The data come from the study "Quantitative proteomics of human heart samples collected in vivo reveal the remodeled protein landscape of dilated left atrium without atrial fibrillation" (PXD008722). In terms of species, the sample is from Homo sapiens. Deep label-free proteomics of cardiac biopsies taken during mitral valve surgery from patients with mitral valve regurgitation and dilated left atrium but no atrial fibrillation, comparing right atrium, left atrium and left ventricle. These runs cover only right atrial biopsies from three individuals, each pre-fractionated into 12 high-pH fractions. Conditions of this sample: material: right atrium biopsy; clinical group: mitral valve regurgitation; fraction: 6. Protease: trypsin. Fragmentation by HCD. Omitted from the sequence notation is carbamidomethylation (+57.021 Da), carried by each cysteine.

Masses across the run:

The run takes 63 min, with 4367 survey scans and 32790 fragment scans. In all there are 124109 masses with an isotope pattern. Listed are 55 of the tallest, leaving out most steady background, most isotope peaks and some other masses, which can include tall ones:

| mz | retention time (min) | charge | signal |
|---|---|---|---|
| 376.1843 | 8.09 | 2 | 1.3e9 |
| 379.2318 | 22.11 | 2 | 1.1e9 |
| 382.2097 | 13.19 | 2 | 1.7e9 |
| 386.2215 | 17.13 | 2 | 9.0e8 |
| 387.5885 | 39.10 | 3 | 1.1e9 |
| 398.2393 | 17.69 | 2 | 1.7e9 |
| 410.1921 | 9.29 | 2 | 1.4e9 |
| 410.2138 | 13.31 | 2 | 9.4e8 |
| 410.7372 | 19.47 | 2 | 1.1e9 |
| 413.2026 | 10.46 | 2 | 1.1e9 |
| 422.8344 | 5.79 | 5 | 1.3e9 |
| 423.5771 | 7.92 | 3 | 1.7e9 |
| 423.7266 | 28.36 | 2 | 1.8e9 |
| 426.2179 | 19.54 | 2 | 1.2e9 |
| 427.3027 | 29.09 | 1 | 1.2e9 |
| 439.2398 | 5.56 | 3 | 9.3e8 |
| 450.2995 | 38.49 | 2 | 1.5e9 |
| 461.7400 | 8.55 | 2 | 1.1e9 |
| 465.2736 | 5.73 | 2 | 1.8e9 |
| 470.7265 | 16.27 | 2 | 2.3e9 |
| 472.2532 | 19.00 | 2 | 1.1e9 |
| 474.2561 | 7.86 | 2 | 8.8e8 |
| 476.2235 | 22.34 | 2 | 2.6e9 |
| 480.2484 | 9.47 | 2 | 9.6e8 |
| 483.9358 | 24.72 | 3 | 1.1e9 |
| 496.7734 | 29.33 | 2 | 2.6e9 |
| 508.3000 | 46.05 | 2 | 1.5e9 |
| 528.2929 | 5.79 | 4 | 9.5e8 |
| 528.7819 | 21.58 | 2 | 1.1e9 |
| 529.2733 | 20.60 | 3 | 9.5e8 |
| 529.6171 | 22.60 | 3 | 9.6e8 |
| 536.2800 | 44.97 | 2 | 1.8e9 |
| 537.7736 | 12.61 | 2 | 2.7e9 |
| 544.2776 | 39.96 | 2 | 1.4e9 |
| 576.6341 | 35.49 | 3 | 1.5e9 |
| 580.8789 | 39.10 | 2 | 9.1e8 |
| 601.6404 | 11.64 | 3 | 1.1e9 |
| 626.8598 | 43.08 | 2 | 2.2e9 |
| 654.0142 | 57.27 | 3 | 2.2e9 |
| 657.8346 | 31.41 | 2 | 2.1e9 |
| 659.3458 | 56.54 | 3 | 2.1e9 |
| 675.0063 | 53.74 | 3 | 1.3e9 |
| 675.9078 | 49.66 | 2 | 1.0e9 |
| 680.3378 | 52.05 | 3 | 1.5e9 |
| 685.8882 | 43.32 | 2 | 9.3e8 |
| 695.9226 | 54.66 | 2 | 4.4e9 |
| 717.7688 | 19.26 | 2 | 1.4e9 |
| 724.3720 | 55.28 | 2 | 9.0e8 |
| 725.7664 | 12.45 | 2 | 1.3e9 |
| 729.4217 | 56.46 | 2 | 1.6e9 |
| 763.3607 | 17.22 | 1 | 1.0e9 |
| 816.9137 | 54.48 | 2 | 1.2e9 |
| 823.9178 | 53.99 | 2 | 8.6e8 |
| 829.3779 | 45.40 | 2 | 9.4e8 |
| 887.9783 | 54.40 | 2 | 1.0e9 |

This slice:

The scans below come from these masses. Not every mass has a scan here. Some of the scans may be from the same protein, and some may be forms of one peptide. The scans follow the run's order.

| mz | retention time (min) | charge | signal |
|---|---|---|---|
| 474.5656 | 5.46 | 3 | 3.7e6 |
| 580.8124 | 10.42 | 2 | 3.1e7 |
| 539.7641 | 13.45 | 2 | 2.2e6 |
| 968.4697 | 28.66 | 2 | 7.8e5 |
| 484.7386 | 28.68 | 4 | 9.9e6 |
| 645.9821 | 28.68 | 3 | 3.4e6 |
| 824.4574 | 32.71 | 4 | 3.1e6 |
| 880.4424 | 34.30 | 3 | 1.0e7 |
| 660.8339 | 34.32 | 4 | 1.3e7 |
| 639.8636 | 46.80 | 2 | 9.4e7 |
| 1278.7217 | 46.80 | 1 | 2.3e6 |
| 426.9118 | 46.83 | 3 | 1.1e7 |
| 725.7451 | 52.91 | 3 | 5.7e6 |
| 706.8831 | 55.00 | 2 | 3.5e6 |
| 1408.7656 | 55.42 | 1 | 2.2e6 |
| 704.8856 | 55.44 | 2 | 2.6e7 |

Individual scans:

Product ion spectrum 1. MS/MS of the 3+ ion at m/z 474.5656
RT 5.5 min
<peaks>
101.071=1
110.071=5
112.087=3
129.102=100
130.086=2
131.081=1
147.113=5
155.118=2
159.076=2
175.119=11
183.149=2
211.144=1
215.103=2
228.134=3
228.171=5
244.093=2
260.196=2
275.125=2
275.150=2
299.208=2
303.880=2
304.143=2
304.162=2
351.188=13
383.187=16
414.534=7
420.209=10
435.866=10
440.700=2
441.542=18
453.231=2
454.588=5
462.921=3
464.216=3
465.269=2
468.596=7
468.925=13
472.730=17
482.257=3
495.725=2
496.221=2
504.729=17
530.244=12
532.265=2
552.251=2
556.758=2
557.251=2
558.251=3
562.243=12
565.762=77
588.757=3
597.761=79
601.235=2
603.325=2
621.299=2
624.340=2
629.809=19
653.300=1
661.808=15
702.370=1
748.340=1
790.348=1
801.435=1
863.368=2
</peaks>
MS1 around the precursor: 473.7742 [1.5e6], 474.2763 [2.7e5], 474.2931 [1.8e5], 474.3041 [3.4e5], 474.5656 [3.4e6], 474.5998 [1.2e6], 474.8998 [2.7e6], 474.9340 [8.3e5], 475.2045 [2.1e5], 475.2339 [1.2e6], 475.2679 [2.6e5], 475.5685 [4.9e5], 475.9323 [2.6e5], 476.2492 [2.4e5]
Marked peaks:
mz,ion
175.119,y1
275.150,y4++
383.187,y6++
440.700,y7++
504.729,y8++
562.243,y9++
597.761,y10++
661.808,y11++
441.542,y11+++
228.171,b2
299.208,b3
532.265,y4-NH3
748.340,y6-NH3
351.188,y6-CH4SO++
863.368,y7-NH3
472.730,y8-CH4SO++
495.725,y8-H2O++
496.221,y8-NH3++
530.244,y9-CH4SO++
565.762,y10-CH4SO++
588.757,y10-H2O++
629.809,y11-CH4SO++
653.300,y11-NH3++
211.144,b2-NH3
453.231,precursor-CH4SO+++
101.071,immonium Q
112.087,immonium R-NH3
ID: VKADQDSEAM(+15.99)RR
Chance of being right: 99%

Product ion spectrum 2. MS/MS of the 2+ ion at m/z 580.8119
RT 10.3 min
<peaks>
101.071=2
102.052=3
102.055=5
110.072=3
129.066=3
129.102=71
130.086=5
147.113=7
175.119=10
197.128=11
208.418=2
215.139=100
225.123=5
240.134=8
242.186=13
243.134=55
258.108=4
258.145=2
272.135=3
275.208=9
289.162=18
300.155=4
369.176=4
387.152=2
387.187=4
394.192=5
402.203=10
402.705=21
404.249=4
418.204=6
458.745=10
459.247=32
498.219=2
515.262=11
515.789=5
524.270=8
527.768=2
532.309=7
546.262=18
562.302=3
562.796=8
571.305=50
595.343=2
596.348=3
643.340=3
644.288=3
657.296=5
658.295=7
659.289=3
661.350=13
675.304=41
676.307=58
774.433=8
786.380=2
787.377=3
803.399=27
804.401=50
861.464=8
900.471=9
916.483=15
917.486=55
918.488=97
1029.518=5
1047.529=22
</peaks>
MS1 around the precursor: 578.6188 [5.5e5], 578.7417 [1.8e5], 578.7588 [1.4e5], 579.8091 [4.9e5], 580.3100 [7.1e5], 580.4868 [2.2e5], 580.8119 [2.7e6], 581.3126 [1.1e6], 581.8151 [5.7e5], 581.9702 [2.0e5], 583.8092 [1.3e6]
Marked peaks:
mz,ion
147.113,y1
275.208,y2
404.249,y3
532.309,y4
661.350,y5
918.488,y7
1047.529,y8
524.270,y8++
243.134,b2
129.102,y1-H2O
130.086,y1-NH3
258.145,y4-NH3++
643.340,y5-H2O
387.187,y6-NH3++
900.471,y7-H2O
1029.518,y8-H2O
515.262,y8-H2O++
225.123,b2-H2O
215.139,a2
387.152,internal EEQ
101.071,immonium Q
102.055,immonium E
ID: IEKEEQEKK
Chance of being right: 99%

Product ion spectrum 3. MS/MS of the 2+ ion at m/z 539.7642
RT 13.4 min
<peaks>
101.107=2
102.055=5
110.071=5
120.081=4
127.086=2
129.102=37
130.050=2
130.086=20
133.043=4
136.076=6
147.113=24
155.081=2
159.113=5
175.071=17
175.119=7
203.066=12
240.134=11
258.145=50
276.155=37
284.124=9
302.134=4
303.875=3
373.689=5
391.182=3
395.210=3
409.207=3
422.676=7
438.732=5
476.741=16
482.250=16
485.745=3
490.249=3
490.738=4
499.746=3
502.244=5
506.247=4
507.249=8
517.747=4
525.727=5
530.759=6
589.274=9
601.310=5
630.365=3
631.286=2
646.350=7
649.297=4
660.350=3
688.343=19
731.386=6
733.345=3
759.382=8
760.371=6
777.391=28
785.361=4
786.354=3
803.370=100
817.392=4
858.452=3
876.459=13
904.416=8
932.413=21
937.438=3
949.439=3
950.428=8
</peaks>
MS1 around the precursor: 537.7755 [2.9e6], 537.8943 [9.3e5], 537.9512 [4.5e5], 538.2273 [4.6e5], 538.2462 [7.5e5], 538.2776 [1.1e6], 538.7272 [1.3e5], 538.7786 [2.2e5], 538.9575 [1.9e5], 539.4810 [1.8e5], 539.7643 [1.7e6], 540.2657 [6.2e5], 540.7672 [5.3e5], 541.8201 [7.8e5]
Marked peaks:
mz,ion
147.113,y1
276.155,y2
391.182,y3
490.249,y4
646.350,y5
777.391,y6
876.459,y7
438.732,y7++
482.250,y8++
203.066,b2
302.134,b3
589.274,b5
688.343,b6
803.370,b7
932.413,b8
129.102,y1-H2O
130.086,y1-NH3
258.145,y2-H2O
759.382,y6-H2O
760.371,y6-NH3
858.452,y7-H2O
284.124,b3-H2O
785.361,b7-H2O
175.071,a2
660.350,a6
904.416,a8
530.759,precursor-H2O++
502.244,internal MRVD
101.107,immonium K
102.055,immonium E
ID: DSVMRVDEK
Chance of being right: 99%

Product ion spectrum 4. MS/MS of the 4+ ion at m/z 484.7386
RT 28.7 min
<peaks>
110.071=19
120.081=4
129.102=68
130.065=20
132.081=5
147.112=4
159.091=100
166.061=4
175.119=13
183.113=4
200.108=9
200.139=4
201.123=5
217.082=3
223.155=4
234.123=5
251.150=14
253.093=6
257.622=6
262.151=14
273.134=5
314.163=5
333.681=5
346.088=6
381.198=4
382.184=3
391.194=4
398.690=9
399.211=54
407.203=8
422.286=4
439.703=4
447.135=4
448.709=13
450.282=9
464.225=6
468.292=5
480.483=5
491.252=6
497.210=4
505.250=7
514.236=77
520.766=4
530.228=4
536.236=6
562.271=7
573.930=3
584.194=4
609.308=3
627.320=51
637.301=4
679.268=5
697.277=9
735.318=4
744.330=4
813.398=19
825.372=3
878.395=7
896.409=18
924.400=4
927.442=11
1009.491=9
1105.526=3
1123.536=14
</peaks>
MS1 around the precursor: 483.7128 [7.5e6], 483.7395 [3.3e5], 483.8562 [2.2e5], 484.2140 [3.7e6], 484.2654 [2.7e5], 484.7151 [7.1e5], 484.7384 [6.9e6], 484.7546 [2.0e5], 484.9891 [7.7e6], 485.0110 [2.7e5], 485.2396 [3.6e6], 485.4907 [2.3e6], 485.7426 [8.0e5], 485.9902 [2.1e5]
Marked peaks:
mz,ion
175.119,y1
262.151,y2
399.211,y3
200.108,y3++
514.236,y4
257.622,y4++
627.320,y5
314.163,y5++
813.398,y6
407.203,y6++
927.442,y7
464.225,y7++
520.766,y8++
200.139,b2
450.282,b4
333.681,b6++
391.194,b7++
896.409,b8
448.709,b8++
1009.491,b9
505.250,b9++
1123.536,b10
562.271,b10++
381.198,y3-H2O
382.184,y3-NH3
497.210,y4-NH3
609.308,y5-H2O
398.690,y6-NH3++
735.318,y12-NH3++
183.113,b2-NH3
878.395,b8-H2O
439.703,b8-H2O++
1105.526,b10-H2O
422.286,a4
480.483,precursor-NH3++++
217.082,internal TD
223.155,internal LH-CO
251.150,internal LH
253.093,internal DH
346.088,internal DDD
447.135,internal TDDD
110.071,immonium H
159.091,immonium W
ID: AKLHTDDDLNWLDHSR
Chance of being right: 95%

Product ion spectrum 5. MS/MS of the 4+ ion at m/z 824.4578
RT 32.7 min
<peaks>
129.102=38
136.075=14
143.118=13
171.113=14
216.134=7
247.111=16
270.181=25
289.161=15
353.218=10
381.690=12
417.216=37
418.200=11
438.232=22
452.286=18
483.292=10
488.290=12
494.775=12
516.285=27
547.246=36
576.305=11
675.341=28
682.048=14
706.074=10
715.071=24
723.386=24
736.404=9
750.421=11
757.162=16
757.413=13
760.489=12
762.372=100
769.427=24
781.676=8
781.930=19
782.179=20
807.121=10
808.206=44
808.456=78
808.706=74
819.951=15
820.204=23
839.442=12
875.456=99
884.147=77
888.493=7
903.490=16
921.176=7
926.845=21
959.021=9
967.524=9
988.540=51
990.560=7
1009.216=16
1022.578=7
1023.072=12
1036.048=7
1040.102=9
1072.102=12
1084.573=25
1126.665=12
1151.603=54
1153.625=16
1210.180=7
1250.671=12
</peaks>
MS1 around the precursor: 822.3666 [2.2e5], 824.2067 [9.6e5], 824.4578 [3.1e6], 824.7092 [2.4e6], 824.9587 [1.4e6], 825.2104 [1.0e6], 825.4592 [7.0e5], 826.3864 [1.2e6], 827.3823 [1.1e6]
Marked peaks:
mz,ion
289.161,y3
418.200,y4
547.246,y5
675.341,y6
762.372,y7
381.690,y7++
875.456,y8
438.232,y8++
988.540,y9
494.775,y9++
1151.603,y10
576.305,y10++
1250.671,y11
839.442,y15++
903.490,y16++
967.524,y17++
1036.048,y18++
1084.573,y19++
723.386,y19+++
884.147,y24+++
926.845,y25+++
781.676,y28++++
171.113,b2
270.181,b3
417.216,b4
516.285,b5
1126.665,b11
1022.578,b19++
682.048,b19+++
1072.102,b20++
715.071,b20+++
769.427,b21+++
1210.180,b22++
807.121,b22+++
353.218,b4-CH4SO
452.286,b5-CH4SO
736.404,b14-NH3++
143.118,a2
488.290,a5
808.206,precursor-CH4SO++++
819.951,precursor-NH3++++
216.134,internal SK
247.111,internal VM(+15.99)
483.292,internal PGSIK
136.075,immonium Y
781.930,y28++++ 13C
782.179,y28++++ 13C2
808.456,precursor-CH4SO++++ 13C
808.706,precursor-CH4SO++++ 13C2
820.204,precursor-NH3++++ 13C
1023.072,b19++ 13C
ID: GLVM(+15.99)VKPGSIKPHQKVEAQVYILSKEEGGR selected as M+1
Chance of being right: 98%

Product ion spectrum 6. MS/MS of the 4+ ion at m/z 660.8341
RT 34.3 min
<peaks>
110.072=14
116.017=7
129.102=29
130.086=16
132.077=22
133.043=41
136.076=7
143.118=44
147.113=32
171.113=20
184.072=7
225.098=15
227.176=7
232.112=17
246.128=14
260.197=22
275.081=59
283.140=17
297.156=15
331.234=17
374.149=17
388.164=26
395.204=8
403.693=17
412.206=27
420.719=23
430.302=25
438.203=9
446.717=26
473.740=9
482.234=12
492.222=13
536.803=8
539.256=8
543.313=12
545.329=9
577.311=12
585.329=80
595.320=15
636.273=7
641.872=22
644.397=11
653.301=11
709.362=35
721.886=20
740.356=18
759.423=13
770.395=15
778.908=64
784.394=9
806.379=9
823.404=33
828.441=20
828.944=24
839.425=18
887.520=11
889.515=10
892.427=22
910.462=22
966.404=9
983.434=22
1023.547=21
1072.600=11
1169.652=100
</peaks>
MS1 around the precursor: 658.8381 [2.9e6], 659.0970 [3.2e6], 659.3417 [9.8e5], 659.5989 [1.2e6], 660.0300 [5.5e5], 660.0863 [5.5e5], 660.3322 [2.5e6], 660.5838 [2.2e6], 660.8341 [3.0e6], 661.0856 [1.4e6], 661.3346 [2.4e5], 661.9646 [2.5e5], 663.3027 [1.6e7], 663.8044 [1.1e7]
Marked peaks:
mz,ion
147.113,y1
260.197,y2
331.234,y3
430.302,y4
545.329,y5
644.397,y6
759.423,y7
887.520,y8
1072.600,y10
536.803,y10++
1169.652,y11
585.329,y11++
641.872,y12++
721.886,y13++
778.908,y14++
828.441,y15++
171.113,b2
395.204,b4
482.234,b5
595.320,b6
709.362,b7
823.404,b8
412.206,b8++
983.434,b9
492.222,b9++
129.102,y1-H2O
130.086,y1-NH3
770.395,y14-NH3++
577.311,b6-H2O
806.379,b8-NH3
403.693,b8-NH3++
966.404,b9-NH3
143.118,a2
225.098,internal SH
275.081,internal NC
283.140,internal PGQ
374.149,internal NCV
388.164,internal NCL
110.072,immonium H
133.043,immonium C(cam)
828.944,y15++ 13C
ID: AVSHSLNNCVNCLPGQKDVDVALK selected as M+2
Chance of being right: 99%

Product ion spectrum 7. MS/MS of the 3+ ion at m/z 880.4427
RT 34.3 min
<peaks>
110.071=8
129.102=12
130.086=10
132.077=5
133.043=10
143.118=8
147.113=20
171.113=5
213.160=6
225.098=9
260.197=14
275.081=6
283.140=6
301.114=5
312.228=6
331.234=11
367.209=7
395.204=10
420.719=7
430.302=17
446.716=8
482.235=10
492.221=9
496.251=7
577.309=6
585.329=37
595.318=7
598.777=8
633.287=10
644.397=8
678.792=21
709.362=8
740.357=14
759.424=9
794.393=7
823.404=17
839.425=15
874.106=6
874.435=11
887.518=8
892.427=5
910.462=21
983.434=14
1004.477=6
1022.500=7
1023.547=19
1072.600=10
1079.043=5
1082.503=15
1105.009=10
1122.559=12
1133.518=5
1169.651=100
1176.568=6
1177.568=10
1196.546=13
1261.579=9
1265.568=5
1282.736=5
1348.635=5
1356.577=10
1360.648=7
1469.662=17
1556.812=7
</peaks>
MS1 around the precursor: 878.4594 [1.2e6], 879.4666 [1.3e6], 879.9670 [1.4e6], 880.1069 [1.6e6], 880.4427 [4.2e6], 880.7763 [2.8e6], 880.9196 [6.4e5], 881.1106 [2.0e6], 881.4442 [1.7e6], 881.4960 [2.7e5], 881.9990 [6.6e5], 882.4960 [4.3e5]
Marked peaks:
mz,ion
147.113,y1
260.197,y2
331.234,y3
430.302,y4
644.397,y6
759.424,y7
887.518,y8
1072.600,y10
1169.651,y11
585.329,y11++
1282.736,y12
1556.812,y14
1022.500,y18++
1079.043,y19++
1122.559,y20++
794.393,y21+++
171.113,b2
395.204,b4
482.235,b5
595.318,b6
709.362,b7
823.404,b8
983.434,b9
492.221,b9++
1082.503,b10
1196.546,b11
598.777,b11++
1356.577,b12
678.792,b12++
1469.662,b13
1105.009,b20++
129.102,y1-H2O
130.086,y1-NH3
577.309,b6-H2O
143.118,a2
367.209,a4
874.106,precursor-H2O+++
874.435,precursor-NH3+++
225.098,internal SH
275.081,internal NC
283.140,internal PGQ
110.071,immonium H
133.043,immonium C(cam)
ID: AVSHSLNNCVNCLPGQKDVDVALK selected as M+1
Chance of being right: 99%

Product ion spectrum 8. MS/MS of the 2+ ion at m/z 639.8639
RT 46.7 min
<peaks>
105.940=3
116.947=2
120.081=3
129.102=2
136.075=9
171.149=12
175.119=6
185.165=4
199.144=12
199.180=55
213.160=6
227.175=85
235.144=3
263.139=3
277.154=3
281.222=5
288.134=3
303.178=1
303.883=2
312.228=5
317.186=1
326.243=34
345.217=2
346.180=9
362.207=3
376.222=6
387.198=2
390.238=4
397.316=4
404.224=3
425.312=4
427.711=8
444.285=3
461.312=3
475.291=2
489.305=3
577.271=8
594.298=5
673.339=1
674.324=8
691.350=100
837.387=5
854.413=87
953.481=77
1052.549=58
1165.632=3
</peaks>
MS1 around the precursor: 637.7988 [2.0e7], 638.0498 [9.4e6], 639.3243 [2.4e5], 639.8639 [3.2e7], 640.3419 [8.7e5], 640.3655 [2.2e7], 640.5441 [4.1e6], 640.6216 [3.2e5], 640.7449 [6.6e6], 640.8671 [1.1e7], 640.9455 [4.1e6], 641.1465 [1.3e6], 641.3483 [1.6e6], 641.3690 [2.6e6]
Marked peaks:
mz,ion
175.119,y1
303.178,y2
404.224,y3
594.298,y4
691.350,y5
346.180,y5++
854.413,y6
427.711,y6++
953.481,y7
1052.549,y8
1165.632,y9
227.175,b2
326.243,b3
425.312,b4
387.198,y3-NH3
577.271,y4-NH3
673.339,y5-H2O
674.324,y5-NH3
837.387,y6-NH3
199.180,a2
397.316,a4
171.149,internal VV-CO
185.165,internal LV-CO
199.144,internal VV
213.160,internal LV
235.144,internal VY-CO
263.139,internal VY
288.134,internal PW(+3.99)
312.228,internal LVV
362.207,internal VVY
475.291,internal LVVY
136.075,immonium Y
ID: LLVVYPW(+3.99)TQR
Chance of being right: 90%

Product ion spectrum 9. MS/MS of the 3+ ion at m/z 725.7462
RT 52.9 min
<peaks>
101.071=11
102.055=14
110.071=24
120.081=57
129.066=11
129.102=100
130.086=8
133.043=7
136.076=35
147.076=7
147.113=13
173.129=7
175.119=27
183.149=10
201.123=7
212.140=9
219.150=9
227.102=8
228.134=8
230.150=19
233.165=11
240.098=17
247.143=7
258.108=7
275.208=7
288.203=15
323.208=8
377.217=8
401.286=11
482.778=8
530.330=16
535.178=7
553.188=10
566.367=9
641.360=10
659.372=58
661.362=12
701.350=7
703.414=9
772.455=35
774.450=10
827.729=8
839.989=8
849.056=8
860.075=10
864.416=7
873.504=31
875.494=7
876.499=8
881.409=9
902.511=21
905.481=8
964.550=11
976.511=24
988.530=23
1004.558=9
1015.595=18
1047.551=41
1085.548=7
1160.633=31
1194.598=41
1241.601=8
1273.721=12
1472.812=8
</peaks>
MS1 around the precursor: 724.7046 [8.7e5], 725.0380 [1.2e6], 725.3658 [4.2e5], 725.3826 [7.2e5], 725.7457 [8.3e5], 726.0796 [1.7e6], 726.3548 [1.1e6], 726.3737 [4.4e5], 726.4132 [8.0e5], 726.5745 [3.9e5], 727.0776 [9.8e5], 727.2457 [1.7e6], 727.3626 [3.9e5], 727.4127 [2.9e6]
Marked peaks:
mz,ion
147.113,y1
275.208,y2
905.481,y7
976.511,y8
1047.551,y9
1160.633,y10
1273.721,y11
1472.812,y13
230.150,b2
377.217,b3
703.414,b7
774.450,b8
902.511,b9
1015.595,b10
129.102,y1-H2O
130.086,y1-NH3
212.140,b2-H2O
228.134,internal GGI
101.071,immonium Q
102.055,immonium E
120.081,immonium F
ID: TKFVGGIAQIIAAQEEMLKK
Chance of being right: 99%

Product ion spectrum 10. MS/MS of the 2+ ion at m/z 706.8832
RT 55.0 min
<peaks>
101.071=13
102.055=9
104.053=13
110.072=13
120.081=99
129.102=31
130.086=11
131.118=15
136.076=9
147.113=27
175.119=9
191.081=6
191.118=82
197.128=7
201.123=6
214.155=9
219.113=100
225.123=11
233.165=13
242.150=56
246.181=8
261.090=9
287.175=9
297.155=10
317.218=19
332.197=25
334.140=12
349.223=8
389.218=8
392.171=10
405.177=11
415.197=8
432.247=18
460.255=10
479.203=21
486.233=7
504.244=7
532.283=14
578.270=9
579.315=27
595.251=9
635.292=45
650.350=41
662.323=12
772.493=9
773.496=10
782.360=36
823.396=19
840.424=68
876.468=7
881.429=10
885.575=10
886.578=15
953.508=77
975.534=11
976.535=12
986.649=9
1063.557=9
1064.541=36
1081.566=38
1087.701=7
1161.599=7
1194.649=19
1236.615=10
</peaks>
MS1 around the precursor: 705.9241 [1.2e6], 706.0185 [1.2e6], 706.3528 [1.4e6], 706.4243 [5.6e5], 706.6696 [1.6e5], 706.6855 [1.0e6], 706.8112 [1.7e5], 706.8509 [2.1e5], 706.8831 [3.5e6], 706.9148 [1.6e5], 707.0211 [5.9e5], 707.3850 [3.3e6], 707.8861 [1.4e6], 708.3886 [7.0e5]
Marked peaks:
mz,ion
147.113,y1
246.181,y2
317.218,y3
432.247,y4
579.315,y5
650.350,y6
840.424,y7
953.508,y8
1081.566,y9
1194.649,y10
219.113,b2
332.197,b3
460.255,b4
129.102,y1-H2O
130.086,y1-NH3
823.396,y7-NH3
1063.557,y9-H2O
1064.541,y9-NH3
532.283,y9-H2O++
191.118,a2
214.155,internal IQ-CO
242.150,internal IQ
334.140,internal AFD
389.218,internal FIQ
405.177,internal AFDA
101.071,immonium Q
120.081,immonium F
ID: AFIQLW(+3.99)AFDAVK
Chance of being right: 90%

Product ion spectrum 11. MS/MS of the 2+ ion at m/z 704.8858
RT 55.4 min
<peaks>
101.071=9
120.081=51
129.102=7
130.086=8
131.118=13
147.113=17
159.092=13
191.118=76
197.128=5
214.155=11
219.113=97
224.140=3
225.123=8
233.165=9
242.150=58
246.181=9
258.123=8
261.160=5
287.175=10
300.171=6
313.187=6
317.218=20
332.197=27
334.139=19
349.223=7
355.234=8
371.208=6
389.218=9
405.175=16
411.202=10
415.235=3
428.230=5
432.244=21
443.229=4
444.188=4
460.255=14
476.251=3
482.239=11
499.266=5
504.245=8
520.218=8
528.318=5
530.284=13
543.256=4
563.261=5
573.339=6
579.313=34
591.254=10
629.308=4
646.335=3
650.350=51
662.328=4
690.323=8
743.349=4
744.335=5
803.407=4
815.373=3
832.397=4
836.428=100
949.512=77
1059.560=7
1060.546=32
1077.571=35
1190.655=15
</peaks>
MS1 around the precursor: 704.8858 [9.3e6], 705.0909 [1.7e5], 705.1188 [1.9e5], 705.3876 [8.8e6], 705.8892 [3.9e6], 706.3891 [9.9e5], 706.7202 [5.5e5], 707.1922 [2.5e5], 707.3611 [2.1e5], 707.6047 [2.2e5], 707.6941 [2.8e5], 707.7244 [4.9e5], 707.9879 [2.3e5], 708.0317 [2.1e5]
Relative to scan 10, this peptide measures about 3.99 Da lighter. The peaks in common include that scan's b3, b4, y1, y2, y3, y4, y5 and y6. Shifted by that mass: scan 10's y7 to 836.428, y8 to 949.512, y9 to 1077.571, y10 to 1190.655.
Marked peaks:
mz,ion
147.113,y1
246.181,y2
317.218,y3
432.244,y4
579.313,y5
650.350,y6
836.428,y7
949.512,y8
1077.571,y9
1190.655,y10
219.113,b2
332.197,b3
460.255,b4
573.339,b5
129.102,y1-H2O
130.086,y1-NH3
1059.560,y9-H2O
1060.546,y9-NH3
530.284,y9-H2O++
443.229,b4-NH3
191.118,a2
214.155,internal IQ-CO
233.165,internal FI-CO
242.150,internal IQ
258.123,internal WA
261.160,internal FI
300.171,internal LW
334.139,internal AFD
355.234,internal IQL
371.208,internal LWA
389.218,internal FIQ
405.175,internal AFDA
428.230,internal QLW
499.266,internal QLWA
520.218,internal WAFD
101.071,immonium Q
120.081,immonium F
159.092,immonium W
ID: AFIQLWAFDAVK
Chance of being right: 99%

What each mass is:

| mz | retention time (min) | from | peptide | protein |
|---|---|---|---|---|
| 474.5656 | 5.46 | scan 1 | VKADQDSEAM(+15.99)RR | TLN2 |
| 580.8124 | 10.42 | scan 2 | IEKEEQEKK | ACBD3 |
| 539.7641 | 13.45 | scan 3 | DSVMRVDEK | TLN2 |
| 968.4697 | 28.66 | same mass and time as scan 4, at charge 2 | AKLHTDDDLNWLDHSR | TLN2 |
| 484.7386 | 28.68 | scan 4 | AKLHTDDDLNWLDHSR | TLN2 |
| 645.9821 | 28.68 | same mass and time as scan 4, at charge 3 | AKLHTDDDLNWLDHSR | TLN2 |
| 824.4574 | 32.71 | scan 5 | GLVM(+15.99)VKPGSIKPHQKVEAQVYILSKEEGGR selected as M+1 | TUFM |
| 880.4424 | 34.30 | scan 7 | AVSHSLNNCVNCLPGQKDVDVALK selected as M+1 | TLN2 |
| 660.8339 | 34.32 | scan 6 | AVSHSLNNCVNCLPGQKDVDVALK selected as M+2 | TLN2 |
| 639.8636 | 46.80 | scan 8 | LLVVYPW(+3.99)TQR | HBB (or a close relative) |
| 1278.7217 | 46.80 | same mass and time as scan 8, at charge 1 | LLVVYPW(+3.99)TQR | HBB (or a close relative) |
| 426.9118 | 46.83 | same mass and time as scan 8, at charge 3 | LLVVYPW(+3.99)TQR | HBB (or a close relative) |
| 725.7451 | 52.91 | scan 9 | TKFVGGIAQIIAAQEEMLKK | TLN2 |
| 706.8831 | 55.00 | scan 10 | AFIQLW(+3.99)AFDAVK | AMBP |
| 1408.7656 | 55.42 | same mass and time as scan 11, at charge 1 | AFIQLWAFDAVK | AMBP |
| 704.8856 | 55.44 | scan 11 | AFIQLWAFDAVK | AMBP |

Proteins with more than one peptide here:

- Scans 1, 3, 4, 6, 7 and 9: 5 peptides of Talin-2 (TLN2, Q9Y4G6). These scans cover residues 165-180, 338-346, 1193-1216, 2445-2456 and 2492-2511 of its 2542 residues.